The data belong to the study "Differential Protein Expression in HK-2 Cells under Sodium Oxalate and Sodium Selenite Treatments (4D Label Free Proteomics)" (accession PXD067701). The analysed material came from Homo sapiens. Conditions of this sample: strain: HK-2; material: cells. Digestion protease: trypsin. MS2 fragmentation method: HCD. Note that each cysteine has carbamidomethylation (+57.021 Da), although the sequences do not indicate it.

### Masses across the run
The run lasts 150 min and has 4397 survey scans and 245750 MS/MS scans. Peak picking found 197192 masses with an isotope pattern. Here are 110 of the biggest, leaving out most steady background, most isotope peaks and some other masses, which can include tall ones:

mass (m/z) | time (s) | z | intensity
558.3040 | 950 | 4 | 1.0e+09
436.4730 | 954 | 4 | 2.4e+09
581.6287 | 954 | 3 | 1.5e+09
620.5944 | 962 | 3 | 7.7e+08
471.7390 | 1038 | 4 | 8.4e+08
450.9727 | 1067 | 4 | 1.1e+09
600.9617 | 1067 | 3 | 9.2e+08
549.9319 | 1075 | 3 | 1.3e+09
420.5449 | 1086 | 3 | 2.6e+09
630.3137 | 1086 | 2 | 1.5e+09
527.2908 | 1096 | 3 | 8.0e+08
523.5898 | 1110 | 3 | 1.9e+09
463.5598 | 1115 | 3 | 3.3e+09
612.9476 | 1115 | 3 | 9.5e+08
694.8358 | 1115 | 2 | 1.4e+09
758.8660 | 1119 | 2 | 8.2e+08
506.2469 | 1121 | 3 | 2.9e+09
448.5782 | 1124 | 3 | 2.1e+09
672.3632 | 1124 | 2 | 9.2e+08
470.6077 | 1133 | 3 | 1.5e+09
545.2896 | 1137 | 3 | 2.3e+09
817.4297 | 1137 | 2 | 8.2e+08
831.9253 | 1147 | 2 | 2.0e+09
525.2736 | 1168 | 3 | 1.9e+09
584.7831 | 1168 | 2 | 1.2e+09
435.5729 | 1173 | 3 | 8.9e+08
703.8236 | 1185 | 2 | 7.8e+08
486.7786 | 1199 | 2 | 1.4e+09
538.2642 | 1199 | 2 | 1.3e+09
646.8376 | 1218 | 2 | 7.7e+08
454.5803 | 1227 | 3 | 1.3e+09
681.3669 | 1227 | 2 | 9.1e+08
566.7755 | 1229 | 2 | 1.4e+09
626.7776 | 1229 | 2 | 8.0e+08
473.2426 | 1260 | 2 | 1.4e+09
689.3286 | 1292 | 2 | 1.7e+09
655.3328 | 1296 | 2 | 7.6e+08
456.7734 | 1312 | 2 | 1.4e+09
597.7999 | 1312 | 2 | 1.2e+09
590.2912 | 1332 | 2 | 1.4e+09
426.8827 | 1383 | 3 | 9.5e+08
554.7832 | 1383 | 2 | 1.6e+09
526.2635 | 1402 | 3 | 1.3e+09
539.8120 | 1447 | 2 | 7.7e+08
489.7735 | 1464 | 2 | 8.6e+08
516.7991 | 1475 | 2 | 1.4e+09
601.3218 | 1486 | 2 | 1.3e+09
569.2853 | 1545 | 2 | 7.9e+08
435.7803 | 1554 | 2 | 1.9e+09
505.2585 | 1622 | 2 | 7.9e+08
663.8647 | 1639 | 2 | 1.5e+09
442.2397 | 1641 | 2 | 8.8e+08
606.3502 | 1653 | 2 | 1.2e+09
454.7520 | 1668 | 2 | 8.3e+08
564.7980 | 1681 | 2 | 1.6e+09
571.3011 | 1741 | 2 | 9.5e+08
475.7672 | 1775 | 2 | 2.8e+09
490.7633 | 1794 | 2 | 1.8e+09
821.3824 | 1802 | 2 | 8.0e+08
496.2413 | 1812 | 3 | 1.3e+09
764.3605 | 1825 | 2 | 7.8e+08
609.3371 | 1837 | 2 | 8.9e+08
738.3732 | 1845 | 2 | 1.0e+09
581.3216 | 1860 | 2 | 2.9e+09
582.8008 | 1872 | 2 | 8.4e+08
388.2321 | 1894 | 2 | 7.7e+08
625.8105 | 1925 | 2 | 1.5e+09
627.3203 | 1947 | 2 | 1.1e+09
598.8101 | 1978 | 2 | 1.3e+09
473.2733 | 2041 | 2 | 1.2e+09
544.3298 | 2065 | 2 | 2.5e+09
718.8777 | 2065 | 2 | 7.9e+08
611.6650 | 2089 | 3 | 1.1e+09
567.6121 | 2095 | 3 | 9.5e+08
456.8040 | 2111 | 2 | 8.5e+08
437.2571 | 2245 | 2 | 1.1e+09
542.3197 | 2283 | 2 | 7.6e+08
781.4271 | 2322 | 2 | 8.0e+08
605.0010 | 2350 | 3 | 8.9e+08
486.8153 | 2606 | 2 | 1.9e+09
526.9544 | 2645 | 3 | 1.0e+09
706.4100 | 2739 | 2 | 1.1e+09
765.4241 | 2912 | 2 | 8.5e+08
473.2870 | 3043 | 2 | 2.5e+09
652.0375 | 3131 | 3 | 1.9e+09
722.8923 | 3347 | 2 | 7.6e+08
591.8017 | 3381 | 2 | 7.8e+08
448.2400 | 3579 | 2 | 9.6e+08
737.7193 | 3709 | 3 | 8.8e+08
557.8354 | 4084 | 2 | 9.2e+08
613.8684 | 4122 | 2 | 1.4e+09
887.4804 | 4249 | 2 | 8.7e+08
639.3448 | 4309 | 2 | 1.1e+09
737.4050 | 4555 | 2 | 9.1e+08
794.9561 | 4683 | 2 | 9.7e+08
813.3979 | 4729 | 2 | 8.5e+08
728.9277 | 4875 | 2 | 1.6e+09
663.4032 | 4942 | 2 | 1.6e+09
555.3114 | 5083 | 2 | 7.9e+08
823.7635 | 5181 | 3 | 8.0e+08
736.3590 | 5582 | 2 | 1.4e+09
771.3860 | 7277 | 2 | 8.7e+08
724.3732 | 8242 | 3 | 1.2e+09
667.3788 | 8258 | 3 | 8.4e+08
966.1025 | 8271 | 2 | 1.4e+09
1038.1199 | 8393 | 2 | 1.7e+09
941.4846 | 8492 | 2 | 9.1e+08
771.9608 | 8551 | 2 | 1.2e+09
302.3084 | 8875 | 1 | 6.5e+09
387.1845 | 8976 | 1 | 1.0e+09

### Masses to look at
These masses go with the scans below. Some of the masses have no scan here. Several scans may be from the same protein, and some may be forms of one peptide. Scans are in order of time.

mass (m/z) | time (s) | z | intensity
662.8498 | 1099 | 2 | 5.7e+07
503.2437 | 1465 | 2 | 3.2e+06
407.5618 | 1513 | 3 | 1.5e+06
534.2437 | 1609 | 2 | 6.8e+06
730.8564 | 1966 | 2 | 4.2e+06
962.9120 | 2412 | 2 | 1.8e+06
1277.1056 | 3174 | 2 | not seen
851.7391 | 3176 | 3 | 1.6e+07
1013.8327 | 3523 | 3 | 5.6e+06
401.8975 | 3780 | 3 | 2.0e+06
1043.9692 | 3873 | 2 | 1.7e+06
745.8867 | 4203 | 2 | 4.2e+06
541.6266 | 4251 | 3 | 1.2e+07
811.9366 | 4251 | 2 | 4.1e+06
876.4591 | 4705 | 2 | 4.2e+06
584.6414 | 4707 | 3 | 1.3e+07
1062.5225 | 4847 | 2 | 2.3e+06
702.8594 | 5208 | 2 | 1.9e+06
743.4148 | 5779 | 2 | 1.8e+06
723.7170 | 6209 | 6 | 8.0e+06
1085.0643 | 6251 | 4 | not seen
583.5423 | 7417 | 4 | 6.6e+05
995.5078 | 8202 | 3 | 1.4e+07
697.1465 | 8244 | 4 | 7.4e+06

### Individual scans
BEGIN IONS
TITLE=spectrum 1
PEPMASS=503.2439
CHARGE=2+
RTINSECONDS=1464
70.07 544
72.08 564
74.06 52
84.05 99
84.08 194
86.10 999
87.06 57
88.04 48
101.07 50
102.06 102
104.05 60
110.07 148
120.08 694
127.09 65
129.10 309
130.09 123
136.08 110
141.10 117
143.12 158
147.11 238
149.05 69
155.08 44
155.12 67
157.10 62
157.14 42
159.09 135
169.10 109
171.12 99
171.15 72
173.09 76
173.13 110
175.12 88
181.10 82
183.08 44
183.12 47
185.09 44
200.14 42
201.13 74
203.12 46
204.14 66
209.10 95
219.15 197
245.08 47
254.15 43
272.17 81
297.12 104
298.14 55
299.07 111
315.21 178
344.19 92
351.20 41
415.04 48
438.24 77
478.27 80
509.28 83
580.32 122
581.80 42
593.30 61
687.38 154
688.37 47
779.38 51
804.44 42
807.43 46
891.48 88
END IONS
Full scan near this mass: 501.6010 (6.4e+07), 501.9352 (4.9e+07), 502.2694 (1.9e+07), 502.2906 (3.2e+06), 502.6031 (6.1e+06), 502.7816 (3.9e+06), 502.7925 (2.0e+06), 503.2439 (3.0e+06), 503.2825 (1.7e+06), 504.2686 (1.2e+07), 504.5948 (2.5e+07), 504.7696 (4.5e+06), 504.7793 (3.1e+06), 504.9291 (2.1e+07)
Interpreted peaks:
mz,ion
147.11,y1 +K
315.21,y3 +PA
478.27,y4 +Y
593.30,y5 +D
779.38,y6 +W
129.10,y1-H2O
130.09,y1-NH3
200.14,y2-H2O
201.13,y2-NH3
209.10,b2-H2O
102.06,a1
70.07,imm(P)
84.05,imm(E-H2O)
84.08,imm(K-NH3)
88.04,imm(D)
136.08,imm(Y)
159.09,imm(W)
Top hit: EPWDYPAK (confidence 95%)
From: Small ribosomal subunit protein mS34 (MRPS34, P82930)

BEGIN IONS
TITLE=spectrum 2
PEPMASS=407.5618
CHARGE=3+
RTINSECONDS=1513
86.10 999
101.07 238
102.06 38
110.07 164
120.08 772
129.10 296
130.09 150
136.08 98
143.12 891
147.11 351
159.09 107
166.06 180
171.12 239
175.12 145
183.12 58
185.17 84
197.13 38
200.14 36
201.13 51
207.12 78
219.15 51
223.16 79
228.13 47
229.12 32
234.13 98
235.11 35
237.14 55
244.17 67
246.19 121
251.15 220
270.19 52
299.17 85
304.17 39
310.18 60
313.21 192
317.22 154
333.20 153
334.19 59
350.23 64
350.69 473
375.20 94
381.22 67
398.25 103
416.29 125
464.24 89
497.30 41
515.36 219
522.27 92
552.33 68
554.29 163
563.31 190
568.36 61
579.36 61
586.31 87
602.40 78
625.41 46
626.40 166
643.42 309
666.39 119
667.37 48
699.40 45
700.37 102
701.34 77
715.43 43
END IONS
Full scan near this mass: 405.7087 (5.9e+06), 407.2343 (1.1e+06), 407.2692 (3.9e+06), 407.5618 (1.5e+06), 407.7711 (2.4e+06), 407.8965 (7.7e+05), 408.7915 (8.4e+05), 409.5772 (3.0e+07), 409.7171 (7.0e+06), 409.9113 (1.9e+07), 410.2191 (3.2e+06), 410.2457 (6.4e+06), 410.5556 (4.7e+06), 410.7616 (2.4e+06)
Interpreted peaks:
mz,ion
175.12,y1 +R
304.17,y2 +E
375.20,y3 +A
522.27,y4 +F
554.29,y9²⁺
228.13,b2 +LN
552.33,b5 +RPA
699.40,b6 +F
200.14,a2
86.10,imm(L/I)
102.06,imm(E)
120.08,imm(F)
Top hit: LNRPAFFAER (confidence 75%)
From: Annexin A7 (ANXA7, P20073), if the peptide is right

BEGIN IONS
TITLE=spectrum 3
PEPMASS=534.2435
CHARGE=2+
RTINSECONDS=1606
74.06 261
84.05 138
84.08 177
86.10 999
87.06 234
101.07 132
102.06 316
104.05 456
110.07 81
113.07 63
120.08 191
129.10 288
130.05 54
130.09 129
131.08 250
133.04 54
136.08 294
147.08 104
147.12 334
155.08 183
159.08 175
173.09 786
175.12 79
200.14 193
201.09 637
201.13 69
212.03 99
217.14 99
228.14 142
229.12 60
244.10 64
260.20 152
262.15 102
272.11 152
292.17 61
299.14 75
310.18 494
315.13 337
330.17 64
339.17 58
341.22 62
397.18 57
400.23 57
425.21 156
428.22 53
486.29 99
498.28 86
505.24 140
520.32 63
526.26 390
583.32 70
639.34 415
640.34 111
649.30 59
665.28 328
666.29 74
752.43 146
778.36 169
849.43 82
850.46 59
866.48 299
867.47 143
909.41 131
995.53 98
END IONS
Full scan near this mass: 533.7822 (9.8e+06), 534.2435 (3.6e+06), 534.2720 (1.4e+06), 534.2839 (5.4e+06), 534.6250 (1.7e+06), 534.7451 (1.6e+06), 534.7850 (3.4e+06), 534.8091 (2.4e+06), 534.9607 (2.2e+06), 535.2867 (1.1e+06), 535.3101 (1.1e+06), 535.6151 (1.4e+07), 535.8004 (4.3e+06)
Interpreted peaks:
mz,ion
147.12,y1 +K
262.15,y2 +D
505.24,y4 +GW
665.28,y5 +C
778.36,y6 +I
909.41,y7 +M
159.08,b2 +GT
129.10,y1-H2O
130.09,y1-NH3
272.11,b3-H2O
131.08,a2
74.06,imm(T)
84.08,imm(K-NH3)
86.10,imm(L/I)
104.05,imm(M)
133.04,imm(C(cam))
Top hit: GTMICGWDK (confidence 90%)
From: Proteasome subunit beta type-5 (PSMB5, P28074)

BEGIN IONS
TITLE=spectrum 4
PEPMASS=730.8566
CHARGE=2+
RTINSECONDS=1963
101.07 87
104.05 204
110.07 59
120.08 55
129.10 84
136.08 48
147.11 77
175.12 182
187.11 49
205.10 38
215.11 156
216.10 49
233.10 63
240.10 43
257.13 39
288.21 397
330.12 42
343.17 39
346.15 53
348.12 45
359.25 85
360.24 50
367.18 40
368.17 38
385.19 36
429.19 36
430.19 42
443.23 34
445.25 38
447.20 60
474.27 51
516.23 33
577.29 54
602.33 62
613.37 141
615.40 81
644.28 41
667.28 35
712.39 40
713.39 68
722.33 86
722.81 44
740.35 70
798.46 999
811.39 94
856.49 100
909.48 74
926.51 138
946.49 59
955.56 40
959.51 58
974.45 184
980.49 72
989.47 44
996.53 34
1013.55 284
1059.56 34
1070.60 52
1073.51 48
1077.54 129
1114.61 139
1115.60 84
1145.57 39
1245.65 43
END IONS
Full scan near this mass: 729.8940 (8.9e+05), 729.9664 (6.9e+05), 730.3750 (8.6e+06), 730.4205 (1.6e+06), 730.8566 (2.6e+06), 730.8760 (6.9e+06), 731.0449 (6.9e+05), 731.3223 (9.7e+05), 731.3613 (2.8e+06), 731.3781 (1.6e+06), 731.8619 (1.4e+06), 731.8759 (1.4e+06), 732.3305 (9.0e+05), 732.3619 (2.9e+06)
Interpreted peaks:
mz,ion
175.12,y1 +R
577.29,y5
740.35,y6 +Y
811.39,y7 +A
974.45,y8 +Y
1073.51,y9 +V
129.10,a2
722.33,p-NH3²⁺
104.05,imm(M)
136.08,imm(Y)
Top hit: VGSGSVYAYGVMDR (confidence 90%)
From: Proteasome subunit beta type-5 (PSMB5, P28074)

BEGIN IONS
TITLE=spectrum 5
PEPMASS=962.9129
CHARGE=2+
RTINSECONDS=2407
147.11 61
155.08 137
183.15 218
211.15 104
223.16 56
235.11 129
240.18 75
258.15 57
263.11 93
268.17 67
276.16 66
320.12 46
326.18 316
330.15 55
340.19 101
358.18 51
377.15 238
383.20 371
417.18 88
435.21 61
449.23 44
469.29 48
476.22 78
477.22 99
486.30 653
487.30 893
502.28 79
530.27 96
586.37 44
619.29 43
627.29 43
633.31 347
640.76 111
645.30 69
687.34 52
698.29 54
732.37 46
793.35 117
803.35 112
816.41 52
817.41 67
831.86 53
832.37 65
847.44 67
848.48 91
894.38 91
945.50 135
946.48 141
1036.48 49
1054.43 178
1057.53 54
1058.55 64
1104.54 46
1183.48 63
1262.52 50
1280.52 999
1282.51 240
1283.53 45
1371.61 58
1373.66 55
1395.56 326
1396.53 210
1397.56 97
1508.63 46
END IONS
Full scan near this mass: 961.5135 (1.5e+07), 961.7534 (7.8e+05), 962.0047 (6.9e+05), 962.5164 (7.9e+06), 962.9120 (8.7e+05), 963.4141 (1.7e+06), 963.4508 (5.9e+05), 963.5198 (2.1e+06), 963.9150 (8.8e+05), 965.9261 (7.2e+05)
Interpreted peaks:
mz,ion
147.11,y1 +K
435.21,y3 +CQ
633.31,y5 +PT
793.35,y6 +C
894.38,y7 +T
1054.43,y8 +C
1183.48,y9 +E
1280.52,y10 +P
640.76,y10²⁺
1395.56,y11 +D
698.29,y11²⁺
1508.63,y12 +I
803.35,y13²⁺ +P
831.86,y14²⁺ +G
263.11,b2 +DF
320.12,b3 +G
417.18,b4 +P
530.27,b5 +I
645.30,b6 +D
258.15,y2-NH3
1262.52,y10-H2O
627.29,b6-H2O
235.11,a2
268.17,internal GPI
326.18,internal PID
383.20,internal GPID
Top hit: DFGPIDPECTCPTCQK (confidence 99%)
From: Queuine tRNA-ribosyltransferase catalytic subunit 1 (QTRT1, Q9BXR0)

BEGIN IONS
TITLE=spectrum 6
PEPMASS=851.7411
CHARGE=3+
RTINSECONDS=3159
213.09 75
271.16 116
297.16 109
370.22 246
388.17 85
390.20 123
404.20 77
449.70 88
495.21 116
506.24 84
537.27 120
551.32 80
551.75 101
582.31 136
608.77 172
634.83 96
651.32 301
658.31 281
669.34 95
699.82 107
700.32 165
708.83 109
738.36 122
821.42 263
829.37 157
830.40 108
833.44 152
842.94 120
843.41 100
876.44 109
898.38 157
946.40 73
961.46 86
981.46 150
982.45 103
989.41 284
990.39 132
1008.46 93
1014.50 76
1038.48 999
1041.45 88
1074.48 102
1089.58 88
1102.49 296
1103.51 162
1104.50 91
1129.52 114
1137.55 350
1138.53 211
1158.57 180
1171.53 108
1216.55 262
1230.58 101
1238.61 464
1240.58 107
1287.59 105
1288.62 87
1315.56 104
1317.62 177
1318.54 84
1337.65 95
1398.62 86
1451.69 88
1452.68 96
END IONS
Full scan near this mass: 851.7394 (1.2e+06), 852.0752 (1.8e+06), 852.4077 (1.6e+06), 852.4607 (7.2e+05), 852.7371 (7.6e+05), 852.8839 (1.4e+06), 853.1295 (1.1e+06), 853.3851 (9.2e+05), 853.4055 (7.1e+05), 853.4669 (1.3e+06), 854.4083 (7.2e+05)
Interpreted peaks:
mz,ion
390.20,y3 +NEK
537.27,y4 +F
651.32,y5 +N
821.42,y7 +GI
981.46,y8 +C
1038.48,y9 +G
1137.55,y10 +V
1238.61,y11 +T
1337.65,y12 +V
1451.69,y13 +N
271.16,b2 +NR
370.22,b3 +V
582.31,b5 +PD
669.34,b6 +S
829.37,b7 +C
989.41,b8 +C
495.21,b8²⁺
1102.49,b9 +I
551.75,b9²⁺
1216.55,b10 +N
608.77,b10²⁺
658.31,b11²⁺ +V
708.83,b12²⁺ +T
1398.62,b12-H2O
699.82,b12-H2O²⁺
700.32,b12-NH3²⁺
213.09,internal PD
388.17,internal CIN
Top hit: NRVPDSCCINVTVGCGINFNEK (confidence 99%)
From: CD63 antigen (CD63, P08962)

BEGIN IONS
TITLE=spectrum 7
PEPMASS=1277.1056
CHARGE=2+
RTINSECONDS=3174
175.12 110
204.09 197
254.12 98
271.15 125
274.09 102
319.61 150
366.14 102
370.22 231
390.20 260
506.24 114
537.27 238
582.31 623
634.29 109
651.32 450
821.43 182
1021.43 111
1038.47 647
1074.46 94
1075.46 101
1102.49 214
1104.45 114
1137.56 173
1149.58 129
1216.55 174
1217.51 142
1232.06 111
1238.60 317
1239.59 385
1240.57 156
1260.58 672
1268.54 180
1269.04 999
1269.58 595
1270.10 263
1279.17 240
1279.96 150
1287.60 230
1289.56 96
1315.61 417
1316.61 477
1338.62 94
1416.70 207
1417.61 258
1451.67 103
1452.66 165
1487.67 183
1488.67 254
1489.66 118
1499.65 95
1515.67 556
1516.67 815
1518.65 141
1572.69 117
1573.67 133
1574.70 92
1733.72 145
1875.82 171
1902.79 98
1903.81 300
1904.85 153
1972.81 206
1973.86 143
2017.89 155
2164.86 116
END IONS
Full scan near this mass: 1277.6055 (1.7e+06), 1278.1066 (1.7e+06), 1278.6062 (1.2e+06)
The same neutral mass as scan 6, at another charge and at about the same time. The peaks in common include scan 6's b10, y3, y4, y5, y7, y9, y10 and y11.
Interpreted peaks:
mz,ion
390.20,y3 +NEK
537.27,y4 +F
651.32,y5 +N
821.43,y7 +GI
1038.47,y9 +GC
1137.56,y10 +V
1238.60,y11 +T
271.15,b2 +NR
370.22,b3 +V
582.31,b5 +PD
1102.49,b9
1216.55,b10 +N
1315.61,b11 +V
634.29,y5-NH3
254.12,b2-NH3
1316.61,b11 isotope
Top hit: NRVPDSCCINVTVGCGINFNEK (confidence 99%)
From: CD63 antigen (CD63, P08962)

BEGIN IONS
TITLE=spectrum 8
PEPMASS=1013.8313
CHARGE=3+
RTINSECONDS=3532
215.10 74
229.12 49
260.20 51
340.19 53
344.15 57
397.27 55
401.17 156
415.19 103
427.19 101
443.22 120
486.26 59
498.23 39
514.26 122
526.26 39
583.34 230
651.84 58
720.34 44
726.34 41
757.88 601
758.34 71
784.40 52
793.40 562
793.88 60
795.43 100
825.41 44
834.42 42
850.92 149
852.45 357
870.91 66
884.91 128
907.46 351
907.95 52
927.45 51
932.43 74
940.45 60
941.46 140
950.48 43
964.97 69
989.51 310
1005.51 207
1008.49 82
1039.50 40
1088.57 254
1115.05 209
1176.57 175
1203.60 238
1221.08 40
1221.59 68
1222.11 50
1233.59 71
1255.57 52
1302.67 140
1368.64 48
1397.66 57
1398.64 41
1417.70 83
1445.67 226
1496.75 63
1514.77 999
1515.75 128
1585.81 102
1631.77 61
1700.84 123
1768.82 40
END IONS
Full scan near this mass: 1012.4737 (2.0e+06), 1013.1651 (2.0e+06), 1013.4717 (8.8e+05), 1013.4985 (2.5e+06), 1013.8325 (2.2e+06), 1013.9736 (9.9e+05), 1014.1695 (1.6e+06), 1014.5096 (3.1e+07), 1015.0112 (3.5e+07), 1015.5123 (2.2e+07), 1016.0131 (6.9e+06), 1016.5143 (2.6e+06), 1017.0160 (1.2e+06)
Interpreted peaks: none made
Top hit: no reliable match

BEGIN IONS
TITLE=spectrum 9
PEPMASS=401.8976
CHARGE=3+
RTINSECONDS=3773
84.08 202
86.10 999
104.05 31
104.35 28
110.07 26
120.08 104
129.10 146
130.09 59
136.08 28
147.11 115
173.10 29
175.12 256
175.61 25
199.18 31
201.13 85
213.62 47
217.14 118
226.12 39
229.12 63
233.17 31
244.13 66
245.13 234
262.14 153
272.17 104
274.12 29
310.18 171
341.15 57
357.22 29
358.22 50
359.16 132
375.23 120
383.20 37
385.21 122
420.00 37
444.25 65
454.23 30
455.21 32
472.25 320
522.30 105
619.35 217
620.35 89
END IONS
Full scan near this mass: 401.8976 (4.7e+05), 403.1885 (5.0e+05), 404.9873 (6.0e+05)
Interpreted peaks:
mz,ion
147.11,y1 +K
262.14,y2 +D
375.23,y3 +I
522.30,y4 +F
619.35,y5 +P
310.18,y5²⁺
244.13,b2 +DK
359.16,b3 +D
472.25,b4 +I
129.10,y1-H2O
130.09,y1-NH3
357.22,y3-H2O
226.12,b2-H2O
341.15,b3-H2O
454.23,b4-H2O
444.25,a4
201.13,internal DI-CO
217.14,internal PF-CO
229.12,internal DI
245.13,internal PF
358.22,internal IPF
84.08,imm(K-NH3)
86.10,imm(L/I)
120.08,imm(F)
Top hit: DKDIIPFIDK (confidence 99%)
From: Set1/Ash2 histone methyltransferase complex subunit ASH2 (ASH2L, Q9UBL3)

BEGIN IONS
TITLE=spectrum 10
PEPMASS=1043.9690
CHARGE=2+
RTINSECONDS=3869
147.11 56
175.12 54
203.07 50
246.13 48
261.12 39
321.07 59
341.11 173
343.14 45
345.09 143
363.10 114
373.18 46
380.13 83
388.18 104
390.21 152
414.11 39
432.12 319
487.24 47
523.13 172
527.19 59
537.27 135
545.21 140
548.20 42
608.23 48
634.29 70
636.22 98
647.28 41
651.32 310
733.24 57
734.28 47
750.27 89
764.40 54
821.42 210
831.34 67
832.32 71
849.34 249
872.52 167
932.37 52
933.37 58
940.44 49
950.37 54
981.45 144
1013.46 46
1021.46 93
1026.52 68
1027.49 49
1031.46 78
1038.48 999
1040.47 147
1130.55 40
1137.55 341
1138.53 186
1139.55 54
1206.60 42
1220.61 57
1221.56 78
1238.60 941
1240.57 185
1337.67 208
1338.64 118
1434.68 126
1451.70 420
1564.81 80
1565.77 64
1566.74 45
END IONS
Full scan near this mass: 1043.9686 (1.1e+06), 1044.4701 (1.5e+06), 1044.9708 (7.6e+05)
Against scan 7, the neutral mass is about 466.27 Da lighter. Recurring here: scan 7's y3, y4, y5, y7, y9, y10 and y11. Shifted by that mass: scan 7's b9 to 636.22 (b5 here), b10 to 750.27 (b6 here), b11 to 849.34 (b7 here).
Interpreted peaks:
mz,ion
147.11,y1 +K
390.21,y3 +NE
537.27,y4 +F
651.32,y5 +N
764.40,y6 +I
821.42,y7 +G
981.45,y8 +C
1038.48,y9 +G
1137.55,y10 +V
1238.60,y11 +T
1337.67,y12 +V
1451.70,y13 +N
1564.81,y14 +I
203.07,b2 +DS
363.10,b3 +C
523.13,b4 +C
636.22,b5 +I
750.27,b6 +N
849.34,b7 +V
950.37,b8 +T
373.18,y3-NH3
634.29,y5-NH3
1021.46,y9-NH3
1220.61,y11-H2O
1221.56,y11-NH3
1434.68,y13-NH3
345.09,b3-H2O
733.24,b6-NH3
831.34,b7-H2O
932.37,b8-H2O
933.37,b8-NH3
1031.46,b9-H2O
321.07,internal CC
548.20,internal CCIN
Top hit: DSCCINVTVGCGINFNEK (confidence 99%)
From: CD63 antigen (CD63, P08962)

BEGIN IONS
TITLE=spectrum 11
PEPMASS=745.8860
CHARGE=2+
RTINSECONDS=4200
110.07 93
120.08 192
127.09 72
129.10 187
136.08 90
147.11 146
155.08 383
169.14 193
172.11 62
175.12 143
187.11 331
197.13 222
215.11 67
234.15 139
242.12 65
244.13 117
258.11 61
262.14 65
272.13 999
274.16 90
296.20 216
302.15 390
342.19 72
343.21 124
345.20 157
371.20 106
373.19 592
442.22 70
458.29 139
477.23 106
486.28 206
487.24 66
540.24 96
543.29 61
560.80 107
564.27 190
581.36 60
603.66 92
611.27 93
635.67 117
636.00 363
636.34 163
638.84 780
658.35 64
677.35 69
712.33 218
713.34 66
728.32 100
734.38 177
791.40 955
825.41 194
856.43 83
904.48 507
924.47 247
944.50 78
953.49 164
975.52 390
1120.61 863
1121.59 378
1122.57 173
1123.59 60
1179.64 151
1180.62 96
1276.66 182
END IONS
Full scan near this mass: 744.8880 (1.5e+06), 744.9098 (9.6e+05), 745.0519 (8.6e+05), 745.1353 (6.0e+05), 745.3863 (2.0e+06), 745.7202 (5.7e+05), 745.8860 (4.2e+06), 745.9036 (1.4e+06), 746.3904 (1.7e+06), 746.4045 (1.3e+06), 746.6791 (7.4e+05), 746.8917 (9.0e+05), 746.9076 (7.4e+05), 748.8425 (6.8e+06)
Interpreted peaks:
mz,ion
147.11,y1 +K
234.15,y2 +S
477.23,y5 +GGE
564.27,y6 +S
677.35,y7 +L
734.38,y8 +G
791.40,y9 +G
904.48,y10 +I
975.52,y11 +A
1122.57,y12 +F
1276.66,y14 +PG
638.84,y14²⁺
215.11,b2 +DV
129.10,y1-H2O
187.11,a2
302.15,internal PGF
373.19,internal PGFA
486.28,internal PGFAI
120.08,imm(F)
Top hit: DVPGFAIGGLSGGESK (confidence 99%)
From: Queuine tRNA-ribosyltransferase catalytic subunit 1 (QTRT1, Q9BXR0)

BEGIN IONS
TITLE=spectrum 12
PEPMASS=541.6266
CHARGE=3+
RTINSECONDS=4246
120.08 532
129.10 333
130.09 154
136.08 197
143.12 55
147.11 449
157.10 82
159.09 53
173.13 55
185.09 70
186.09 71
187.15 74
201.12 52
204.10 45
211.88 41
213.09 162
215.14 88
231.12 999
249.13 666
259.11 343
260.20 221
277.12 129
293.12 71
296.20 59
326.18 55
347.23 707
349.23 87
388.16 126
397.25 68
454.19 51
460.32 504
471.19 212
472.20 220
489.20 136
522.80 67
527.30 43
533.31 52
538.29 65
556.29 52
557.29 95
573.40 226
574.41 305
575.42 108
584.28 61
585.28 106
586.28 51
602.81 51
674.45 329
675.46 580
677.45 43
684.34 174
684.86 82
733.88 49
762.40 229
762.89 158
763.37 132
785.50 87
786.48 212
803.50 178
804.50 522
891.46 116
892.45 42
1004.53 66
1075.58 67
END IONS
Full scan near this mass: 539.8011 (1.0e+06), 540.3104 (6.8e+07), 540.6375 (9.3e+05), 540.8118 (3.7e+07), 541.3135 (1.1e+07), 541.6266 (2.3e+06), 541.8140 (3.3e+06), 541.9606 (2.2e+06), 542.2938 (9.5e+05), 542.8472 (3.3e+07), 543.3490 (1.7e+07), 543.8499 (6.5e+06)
Interpreted peaks:
mz,ion
147.11,y1 +K
260.20,y2 +L
533.31,y4 +SW
763.37,y6 +DD
891.46,y7 +K
1004.53,y8 +L
1075.58,y9 +A
538.29,y9²⁺
602.81,y10²⁺ +E
684.34,y11²⁺ +Y
733.88,y12²⁺ +V
762.40,y13²⁺ +G
157.10,b2 +VG
130.09,y1-NH3
129.10,a2
136.08,imm(Y)
159.09,imm(W)
Top hit: VGVYEALKDDSWLK (confidence 99%)
From: Malate dehydrogenase, cytoplasmic (MDH1, P40925)

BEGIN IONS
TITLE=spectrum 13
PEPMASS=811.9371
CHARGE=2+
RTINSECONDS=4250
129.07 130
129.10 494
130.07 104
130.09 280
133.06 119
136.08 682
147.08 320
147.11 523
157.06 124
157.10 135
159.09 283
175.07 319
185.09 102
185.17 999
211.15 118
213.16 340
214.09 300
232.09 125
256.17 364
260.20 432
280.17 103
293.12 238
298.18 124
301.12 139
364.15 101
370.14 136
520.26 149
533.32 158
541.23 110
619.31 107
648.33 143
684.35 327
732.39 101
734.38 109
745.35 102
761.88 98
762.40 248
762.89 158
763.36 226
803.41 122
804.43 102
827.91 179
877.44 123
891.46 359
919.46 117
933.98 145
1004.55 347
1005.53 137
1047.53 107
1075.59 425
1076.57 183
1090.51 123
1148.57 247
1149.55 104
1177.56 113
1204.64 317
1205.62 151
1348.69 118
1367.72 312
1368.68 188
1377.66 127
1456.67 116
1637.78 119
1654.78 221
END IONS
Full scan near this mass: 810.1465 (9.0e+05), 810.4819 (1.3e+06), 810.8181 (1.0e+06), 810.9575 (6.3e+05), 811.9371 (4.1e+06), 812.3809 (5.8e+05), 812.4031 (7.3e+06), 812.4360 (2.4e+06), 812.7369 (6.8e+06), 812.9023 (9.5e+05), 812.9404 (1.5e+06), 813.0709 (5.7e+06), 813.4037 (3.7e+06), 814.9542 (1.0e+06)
Same neutral mass as scan 12, in a different charge state and at about the same time. Recurring here: that scan's y2, y4, y6, y7, y8, y9, y11²⁺ and y13²⁺.
Interpreted peaks:
mz,ion
147.11,y1 +K
260.20,y2 +L
533.32,y4 +SW
648.33,y5 +D
763.36,y6 +D
891.46,y7 +K
1004.55,y8 +L
1075.59,y9 +A
1204.64,y10 +E
1367.72,y11 +Y
684.35,y11²⁺
762.40,y13²⁺ +GV
157.10,b2 +VG
256.17,b3 +V
619.31,b6 +YEA
732.39,b7 +L
1177.56,b11
130.09,y1-NH3
745.35,y6-H2O
129.10,a2
803.41,p-NH3²⁺
293.12,internal YE
364.15,internal YEA
136.08,imm(Y)
159.09,imm(W)
Top hit: VGVYEALKDDSWLK (confidence 99%)
From: Malate dehydrogenase, cytoplasmic (MDH1, P40925)

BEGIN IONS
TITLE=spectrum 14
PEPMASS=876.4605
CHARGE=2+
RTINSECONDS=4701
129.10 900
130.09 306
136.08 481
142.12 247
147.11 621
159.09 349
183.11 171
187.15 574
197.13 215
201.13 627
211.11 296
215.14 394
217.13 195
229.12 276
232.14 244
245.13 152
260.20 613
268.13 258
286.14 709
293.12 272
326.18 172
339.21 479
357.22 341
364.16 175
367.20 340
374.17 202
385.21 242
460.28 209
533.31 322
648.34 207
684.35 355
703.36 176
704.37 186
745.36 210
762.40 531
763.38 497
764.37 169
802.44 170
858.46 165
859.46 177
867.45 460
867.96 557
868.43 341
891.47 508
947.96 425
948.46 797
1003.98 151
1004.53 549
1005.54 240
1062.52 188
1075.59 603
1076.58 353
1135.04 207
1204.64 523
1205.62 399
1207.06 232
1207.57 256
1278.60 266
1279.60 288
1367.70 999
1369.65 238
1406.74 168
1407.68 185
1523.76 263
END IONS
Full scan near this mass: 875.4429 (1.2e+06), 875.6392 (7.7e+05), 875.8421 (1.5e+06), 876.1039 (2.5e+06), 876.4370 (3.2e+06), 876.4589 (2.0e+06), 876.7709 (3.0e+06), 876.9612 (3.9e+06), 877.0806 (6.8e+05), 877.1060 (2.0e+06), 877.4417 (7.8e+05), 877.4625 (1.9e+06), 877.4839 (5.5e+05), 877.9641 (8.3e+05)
Compared with scan 13, this peptide measures about 129.05 Da heavier. Recurring here: that scan's y4, y5, y7, y9, y10, y11, y11²⁺ and y13²⁺. Shifted by that mass: scan 13's b2 to 286.14 (b3 here), b3 to 385.21 (b4 here).
Interpreted peaks:
mz,ion
147.11,y1 +K
260.20,y2 +L
533.31,y4 +SW
648.34,y5 +D
891.47,y7 +KD
1075.59,y9 +AL
1204.64,y10 +E
1367.70,y11 +Y
684.35,y11²⁺
762.40,y13²⁺ +GV
229.12,b2 +EV
286.14,b3 +G
385.21,b4 +V
129.10,y1-H2O
130.09,y1-NH3
745.36,y6-H2O
211.11,b2-H2O
268.13,b3-H2O
367.20,b4-H2O
201.13,a2
357.22,a4
867.45,p-H2O²⁺
293.12,internal YE
364.16,internal YEA
136.08,imm(Y)
159.09,imm(W)
867.96,p-H2O²⁺ isotope
Top hit: EVGVYEALKDDSWLK (confidence 99%)
From: Malate dehydrogenase, cytoplasmic (MDH1, P40925)
Further peaks fit a co-eluting peptide: ITSGPFEPDLYKSEMEVQDAELK/3 at m/z 876.10, with b2 215.14, y4 460.28, y7 802.44, y9 1062.52, y11 1278.60

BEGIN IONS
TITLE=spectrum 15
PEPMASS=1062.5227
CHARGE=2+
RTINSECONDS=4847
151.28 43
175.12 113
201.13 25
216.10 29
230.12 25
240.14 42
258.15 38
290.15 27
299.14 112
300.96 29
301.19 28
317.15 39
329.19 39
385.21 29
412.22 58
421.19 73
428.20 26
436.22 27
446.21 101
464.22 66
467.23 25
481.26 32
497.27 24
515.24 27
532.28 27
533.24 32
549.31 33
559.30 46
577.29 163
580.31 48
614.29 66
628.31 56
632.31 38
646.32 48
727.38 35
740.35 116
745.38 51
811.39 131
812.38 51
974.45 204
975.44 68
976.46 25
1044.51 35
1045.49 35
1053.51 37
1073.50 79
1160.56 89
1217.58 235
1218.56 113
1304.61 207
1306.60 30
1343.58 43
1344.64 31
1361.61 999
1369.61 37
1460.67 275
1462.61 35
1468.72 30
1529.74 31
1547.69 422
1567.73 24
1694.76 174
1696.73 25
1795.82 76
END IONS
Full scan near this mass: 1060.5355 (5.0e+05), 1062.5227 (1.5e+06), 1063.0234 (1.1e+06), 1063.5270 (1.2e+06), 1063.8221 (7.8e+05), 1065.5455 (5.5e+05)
Compared with scan 4, this peptide measures about 663.33 Da heavier. The peaks in common include scan 4's y1, y5, y6, y7, y8 and y9.
Interpreted peaks:
mz,ion
175.12,y1 +R
290.15,y2 +D
421.19,y3 +M
577.29,y5 +GV
740.35,y6 +Y
811.39,y7 +A
974.45,y8 +Y
1073.50,y9 +V
1160.56,y10 +S
1217.58,y11 +G
1304.61,y12 +S
1361.61,y13 +G
1460.67,y14 +V
1795.82,y17 +TFS
201.13,b2 +IS
258.15,b3 +G
329.19,b4 +A
240.14,b3-H2O
412.22,b5-H2O
559.30,b6-H2O
646.32,b7-H2O
745.38,b8-H2O
1529.74,b16-H2O
301.19,a4
1053.51,p-H2O²⁺
216.10,internal SGA
230.12,internal GAT
317.15,internal SGAT
Top hit: ISGATFSVGSGSVYAYGVMDR (confidence 99%)
From: Proteasome subunit beta type-5 (PSMB5, P28074)

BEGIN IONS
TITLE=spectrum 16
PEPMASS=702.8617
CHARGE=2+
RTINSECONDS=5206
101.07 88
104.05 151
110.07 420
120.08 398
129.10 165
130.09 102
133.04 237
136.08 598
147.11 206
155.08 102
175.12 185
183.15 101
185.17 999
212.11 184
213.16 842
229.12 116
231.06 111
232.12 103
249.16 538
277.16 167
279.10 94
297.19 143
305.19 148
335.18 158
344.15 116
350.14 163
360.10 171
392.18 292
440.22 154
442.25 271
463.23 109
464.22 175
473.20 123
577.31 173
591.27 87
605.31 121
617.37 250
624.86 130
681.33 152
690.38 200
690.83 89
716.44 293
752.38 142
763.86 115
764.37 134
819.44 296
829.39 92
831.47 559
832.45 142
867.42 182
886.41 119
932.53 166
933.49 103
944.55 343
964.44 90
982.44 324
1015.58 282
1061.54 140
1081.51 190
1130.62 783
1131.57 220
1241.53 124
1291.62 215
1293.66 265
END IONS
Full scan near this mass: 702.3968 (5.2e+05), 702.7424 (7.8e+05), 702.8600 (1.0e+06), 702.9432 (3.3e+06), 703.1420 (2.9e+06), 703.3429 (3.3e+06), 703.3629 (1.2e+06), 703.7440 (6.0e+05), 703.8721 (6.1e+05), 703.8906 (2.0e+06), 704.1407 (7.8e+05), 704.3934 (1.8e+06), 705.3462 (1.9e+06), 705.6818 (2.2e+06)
Interpreted peaks:
mz,ion
147.11,y1 +K
577.31,y5
690.38,y6 +I
1061.54,y9 +EEI
344.15,b4
473.20,b5 +E
129.10,y1-H2O
130.09,y1-NH3
Top hit: NATGEEIIQQSSK (confidence 50%)
From: Dystrophin (DMD, P11532), if the peptide is right

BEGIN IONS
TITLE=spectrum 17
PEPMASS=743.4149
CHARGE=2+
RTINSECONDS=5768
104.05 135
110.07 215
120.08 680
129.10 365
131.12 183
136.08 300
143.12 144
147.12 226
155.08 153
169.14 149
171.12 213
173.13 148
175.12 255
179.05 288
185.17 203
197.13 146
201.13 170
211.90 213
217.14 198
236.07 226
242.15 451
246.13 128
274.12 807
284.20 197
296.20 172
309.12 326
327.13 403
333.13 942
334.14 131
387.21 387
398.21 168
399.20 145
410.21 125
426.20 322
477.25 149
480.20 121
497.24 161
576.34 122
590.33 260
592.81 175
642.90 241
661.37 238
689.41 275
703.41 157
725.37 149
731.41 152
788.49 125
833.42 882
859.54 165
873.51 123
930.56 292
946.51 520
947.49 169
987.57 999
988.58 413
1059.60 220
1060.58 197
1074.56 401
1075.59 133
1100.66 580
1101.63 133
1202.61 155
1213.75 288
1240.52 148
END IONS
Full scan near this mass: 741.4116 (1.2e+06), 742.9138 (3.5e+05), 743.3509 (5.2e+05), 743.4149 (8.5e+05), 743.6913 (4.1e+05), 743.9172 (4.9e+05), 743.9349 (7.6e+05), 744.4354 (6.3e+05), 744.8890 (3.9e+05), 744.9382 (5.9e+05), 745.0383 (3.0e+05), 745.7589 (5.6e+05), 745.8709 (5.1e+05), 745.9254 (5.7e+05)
Interpreted peaks:
mz,ion
175.12,y1 +R
477.25,y4 +SSQ
590.33,y5 +L
661.37,y6 +A
833.42,y8 +GD
946.51,y9 +I
1074.56,y10 +Q
1202.61,y11 +Q
171.12,b2 +GL
284.20,b3 +L
592.81,y11-H2O²⁺
143.12,a2
Top hit: GLLQQIGDALSSQR (confidence 99%)
From: Alpha-1,3-mannosyl-glycoprotein 2-beta-N-acetylglucosaminyltransferase (MGAT1, P26572)

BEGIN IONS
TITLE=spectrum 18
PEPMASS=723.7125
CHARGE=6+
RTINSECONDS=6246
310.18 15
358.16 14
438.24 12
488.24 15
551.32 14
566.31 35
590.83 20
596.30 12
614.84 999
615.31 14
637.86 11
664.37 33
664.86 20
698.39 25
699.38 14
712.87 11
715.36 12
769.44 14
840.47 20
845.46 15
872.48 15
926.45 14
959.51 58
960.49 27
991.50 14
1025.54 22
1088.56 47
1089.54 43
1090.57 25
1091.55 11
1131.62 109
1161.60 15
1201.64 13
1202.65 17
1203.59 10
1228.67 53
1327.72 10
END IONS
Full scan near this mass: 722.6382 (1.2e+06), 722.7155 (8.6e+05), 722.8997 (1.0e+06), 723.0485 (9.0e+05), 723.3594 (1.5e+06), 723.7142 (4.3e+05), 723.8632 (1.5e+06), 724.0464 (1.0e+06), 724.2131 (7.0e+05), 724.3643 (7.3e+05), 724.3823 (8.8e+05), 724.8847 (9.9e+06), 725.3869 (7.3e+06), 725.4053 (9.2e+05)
Interpreted peaks:
mz,ion
840.47,y8
1090.57,y10 +SY
1161.60,y11 +A
637.86,y12²⁺ +I
590.83,b10²⁺
1327.72,b11 +F
664.37,b11²⁺
712.87,b12²⁺ +P
769.44,b13²⁺ +I
664.86,y13-NH3²⁺
Top hit: LLHYRPSAELFPIIVSQDCGHEETAQAIASYGSAVTHIR (confidence 60%)
From: Alpha-1,3-mannosyl-glycoprotein 2-beta-N-acetylglucosaminyltransferase (MGAT1, P26572), if the peptide is right

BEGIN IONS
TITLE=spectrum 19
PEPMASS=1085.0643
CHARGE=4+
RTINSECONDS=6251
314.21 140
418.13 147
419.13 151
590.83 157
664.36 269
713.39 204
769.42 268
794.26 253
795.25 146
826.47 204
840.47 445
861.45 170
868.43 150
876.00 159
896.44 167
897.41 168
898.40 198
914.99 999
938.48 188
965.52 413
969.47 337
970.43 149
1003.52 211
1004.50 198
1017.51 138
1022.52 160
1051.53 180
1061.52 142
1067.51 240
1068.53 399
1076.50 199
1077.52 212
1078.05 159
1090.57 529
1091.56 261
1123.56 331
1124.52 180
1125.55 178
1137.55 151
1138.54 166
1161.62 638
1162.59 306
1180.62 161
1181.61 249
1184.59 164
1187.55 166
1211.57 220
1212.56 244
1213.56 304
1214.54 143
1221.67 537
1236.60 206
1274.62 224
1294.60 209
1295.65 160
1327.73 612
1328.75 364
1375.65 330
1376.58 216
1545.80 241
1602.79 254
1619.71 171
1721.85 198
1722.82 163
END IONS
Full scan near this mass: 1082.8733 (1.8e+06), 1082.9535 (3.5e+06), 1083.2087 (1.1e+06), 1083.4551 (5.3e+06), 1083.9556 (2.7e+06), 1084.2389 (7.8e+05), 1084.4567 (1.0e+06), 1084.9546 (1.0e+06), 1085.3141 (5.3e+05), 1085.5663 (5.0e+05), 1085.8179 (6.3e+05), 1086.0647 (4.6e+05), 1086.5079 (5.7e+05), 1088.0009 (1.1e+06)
Interpreted peaks:
mz,ion
840.47,y8
1003.52,y9 +Y
1090.57,y10 +S
1161.62,y11 +A
1294.60,y24²⁺
590.83,b10²⁺
1327.73,b11 +F
664.36,b11²⁺
769.42,b13²⁺ +PI
Top hit: LLHYRPSAELFPIIVSQDCGHEETAQAIASYGSAVTHIR (confidence 60%)
From: Alpha-1,3-mannosyl-glycoprotein 2-beta-N-acetylglucosaminyltransferase (MGAT1, P26572), if the peptide is right

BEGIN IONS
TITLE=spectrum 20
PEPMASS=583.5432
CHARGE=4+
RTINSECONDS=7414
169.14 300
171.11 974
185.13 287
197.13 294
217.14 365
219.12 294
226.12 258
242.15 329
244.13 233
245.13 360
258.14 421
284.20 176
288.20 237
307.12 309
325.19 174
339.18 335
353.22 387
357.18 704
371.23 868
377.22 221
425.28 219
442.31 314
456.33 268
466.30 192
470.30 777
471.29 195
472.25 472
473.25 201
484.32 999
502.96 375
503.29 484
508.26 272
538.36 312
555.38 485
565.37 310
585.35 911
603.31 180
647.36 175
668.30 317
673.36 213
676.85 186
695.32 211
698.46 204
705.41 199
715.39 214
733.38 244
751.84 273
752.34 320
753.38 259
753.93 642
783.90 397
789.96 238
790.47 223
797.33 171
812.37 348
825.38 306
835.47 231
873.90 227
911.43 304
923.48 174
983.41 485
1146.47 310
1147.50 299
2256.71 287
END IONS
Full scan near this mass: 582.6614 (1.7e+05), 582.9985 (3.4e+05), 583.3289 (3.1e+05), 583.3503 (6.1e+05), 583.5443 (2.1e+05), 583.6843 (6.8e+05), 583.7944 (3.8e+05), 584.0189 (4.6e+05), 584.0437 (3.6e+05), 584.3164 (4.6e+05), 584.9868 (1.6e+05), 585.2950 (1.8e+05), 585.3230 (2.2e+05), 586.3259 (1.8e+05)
Against scan 9, this peptide measures about 1127.47 Da heavier. The peaks in common include scan 9's b2 and b4. Shifted by that mass, divided by the ion's charge: that scan's y5²⁺ to 873.90 (y13²⁺ here).
Interpreted peaks:
mz,ion
377.22,y3 +TTR
508.26,y4 +M
668.30,y5 +C
797.33,y6 +E
983.41,y7 +W
1146.47,y8 +Y
751.84,y11²⁺ +IDK
825.38,y12²⁺ +F
873.90,y13²⁺ +P
244.13,b2 +DK
472.25,b4 +DI
226.12,b2-H2O
752.34,y11²⁺ isotope
Top hit: DKDIIPFIDKYWECMTTR (confidence 99%)
From: Set1/Ash2 histone methyltransferase complex subunit ASH2 (ASH2L, Q9UBL3)

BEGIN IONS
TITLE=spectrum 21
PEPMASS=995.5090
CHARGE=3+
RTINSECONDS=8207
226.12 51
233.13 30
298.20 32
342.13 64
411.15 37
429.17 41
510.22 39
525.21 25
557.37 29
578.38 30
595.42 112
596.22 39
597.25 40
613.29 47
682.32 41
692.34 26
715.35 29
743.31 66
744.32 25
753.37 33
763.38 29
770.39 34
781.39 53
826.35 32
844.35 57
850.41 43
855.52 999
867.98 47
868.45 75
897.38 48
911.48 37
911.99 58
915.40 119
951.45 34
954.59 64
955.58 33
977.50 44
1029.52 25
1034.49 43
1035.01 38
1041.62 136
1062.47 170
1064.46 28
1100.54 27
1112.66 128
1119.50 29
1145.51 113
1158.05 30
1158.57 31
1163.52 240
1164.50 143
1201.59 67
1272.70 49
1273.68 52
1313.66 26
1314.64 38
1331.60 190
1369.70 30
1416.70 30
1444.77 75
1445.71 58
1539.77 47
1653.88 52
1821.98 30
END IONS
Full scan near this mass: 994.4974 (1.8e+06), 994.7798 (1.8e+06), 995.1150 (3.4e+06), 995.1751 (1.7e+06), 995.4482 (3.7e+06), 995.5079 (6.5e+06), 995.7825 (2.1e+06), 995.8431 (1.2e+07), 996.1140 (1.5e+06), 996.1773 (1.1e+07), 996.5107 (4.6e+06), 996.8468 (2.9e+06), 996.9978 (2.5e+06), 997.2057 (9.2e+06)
Interpreted peaks:
mz,ion
298.20,y5²⁺
855.52,y7 +PY
954.59,y8 +V
1041.62,y9 +S
1112.66,y10 +A
1653.88,y15
1821.98,y17 +PA
911.48,y17²⁺
743.31,b6
844.35,b7 +T
915.40,b8 +A
1062.47,b9 +F
1163.52,b10 +T
1331.60,b12 +PA
578.38,y5-NH3
826.35,b7-H2O
897.38,b8-H2O
1145.51,b10-H2O
342.13,internal PED
429.17,internal PEDS
597.25,internal PAPEDS
613.29,internal PEDSLA
911.99,y17²⁺ isotope
Top hit: HEEEAFTAFTPAPEDSLASVPYPPLLR (confidence 90%)
From: Small ribosomal subunit protein mS34 (MRPS34, P82930)

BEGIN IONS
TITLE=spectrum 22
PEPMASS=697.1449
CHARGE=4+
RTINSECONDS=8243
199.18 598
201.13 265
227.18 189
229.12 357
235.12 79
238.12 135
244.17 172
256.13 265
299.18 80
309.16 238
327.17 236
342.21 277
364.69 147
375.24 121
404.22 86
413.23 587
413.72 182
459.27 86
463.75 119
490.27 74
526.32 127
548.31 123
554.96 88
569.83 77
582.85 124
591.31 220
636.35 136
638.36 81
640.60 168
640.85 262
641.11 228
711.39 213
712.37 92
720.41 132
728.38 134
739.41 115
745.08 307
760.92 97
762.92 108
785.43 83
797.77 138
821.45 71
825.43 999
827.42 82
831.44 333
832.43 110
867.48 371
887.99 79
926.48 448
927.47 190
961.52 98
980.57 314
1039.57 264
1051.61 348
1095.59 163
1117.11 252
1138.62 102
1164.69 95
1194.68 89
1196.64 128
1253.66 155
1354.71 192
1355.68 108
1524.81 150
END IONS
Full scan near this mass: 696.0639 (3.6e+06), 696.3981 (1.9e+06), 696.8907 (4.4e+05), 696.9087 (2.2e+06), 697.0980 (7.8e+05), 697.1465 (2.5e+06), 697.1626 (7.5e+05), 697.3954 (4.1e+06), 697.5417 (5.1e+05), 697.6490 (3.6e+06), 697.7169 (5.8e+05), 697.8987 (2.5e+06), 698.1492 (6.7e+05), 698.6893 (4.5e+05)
Interpreted peaks: none made
Top hit: no confident match

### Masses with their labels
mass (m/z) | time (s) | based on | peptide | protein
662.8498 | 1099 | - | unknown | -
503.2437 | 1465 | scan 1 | EPWDYPAK | MRPS34
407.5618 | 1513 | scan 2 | LNRPAFFAER (uncertain) | ANXA7, if the peptide is right
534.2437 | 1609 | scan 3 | GTMICGWDK | PSMB5
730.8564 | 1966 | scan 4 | VGSGSVYAYGVMDR | PSMB5
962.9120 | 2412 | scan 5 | DFGPIDPECTCPTCQK | QTRT1
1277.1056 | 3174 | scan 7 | NRVPDSCCINVTVGCGINFNEK | CD63
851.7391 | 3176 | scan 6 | NRVPDSCCINVTVGCGINFNEK | CD63
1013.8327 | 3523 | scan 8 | unknown | -
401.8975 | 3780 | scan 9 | DKDIIPFIDK | ASH2L
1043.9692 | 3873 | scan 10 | DSCCINVTVGCGINFNEK | CD63
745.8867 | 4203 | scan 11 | DVPGFAIGGLSGGESK | QTRT1
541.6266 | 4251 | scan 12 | VGVYEALKDDSWLK | MDH1
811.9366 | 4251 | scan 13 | VGVYEALKDDSWLK | MDH1
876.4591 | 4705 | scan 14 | EVGVYEALKDDSWLK | MDH1
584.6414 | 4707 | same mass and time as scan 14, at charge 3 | EVGVYEALKDDSWLK | MDH1
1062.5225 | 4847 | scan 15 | ISGATFSVGSGSVYAYGVMDR | PSMB5
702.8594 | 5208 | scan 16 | NATGEEIIQQSSK (only a guess) | DMD, if the peptide is right
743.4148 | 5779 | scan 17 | GLLQQIGDALSSQR | MGAT1
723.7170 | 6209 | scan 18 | LLHYRPSAELFPIIVSQDCGHEETAQAIASYGSAVTHIR (uncertain) | MGAT1, if the peptide is right
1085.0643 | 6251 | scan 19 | LLHYRPSAELFPIIVSQDCGHEETAQAIASYGSAVTHIR (uncertain) | MGAT1, if the peptide is right
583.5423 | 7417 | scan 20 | DKDIIPFIDKYWECMTTR | ASH2L
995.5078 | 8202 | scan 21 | HEEEAFTAFTPAPEDSLASVPYPPLLR | MRPS34
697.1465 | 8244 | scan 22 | unknown | -

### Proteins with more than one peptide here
- Scans 1 and 21: 2 peptides of Small ribosomal subunit protein mS34 (MRPS34, P82930). These scans cover residues 145-171 and 199-206 of its 218 residues.
- Scans 3, 4 and 15: 3 peptides of Proteasome subunit beta type-5 (PSMB5, P28074). These scans cover residues 157-165 and 180-200 of its 263 residues.
- Scans 5 and 11: 2 peptides of Queuine tRNA-ribosyltransferase catalytic subunit 1 (QTRT1, Q9BXR0). These scans cover residues 221-236 and 309-324 of its 403 residues.
- Scans 6, 7 and 10: 2 peptides of CD63 antigen (CD63, P08962). These scans cover residues 163-184 of its 238 residues.
- Scans 9 and 20: 2 peptides of Set1/Ash2 histone methyltransferase complex subunit ASH2 (ASH2L, Q9UBL3). These scans cover residues 194-211 of its 628 residues.
- Scans 12, 13 and 14: 2 peptides of Malate dehydrogenase, cytoplasmic (MDH1, P40925). These scans cover residues 206-220 of its 334 residues.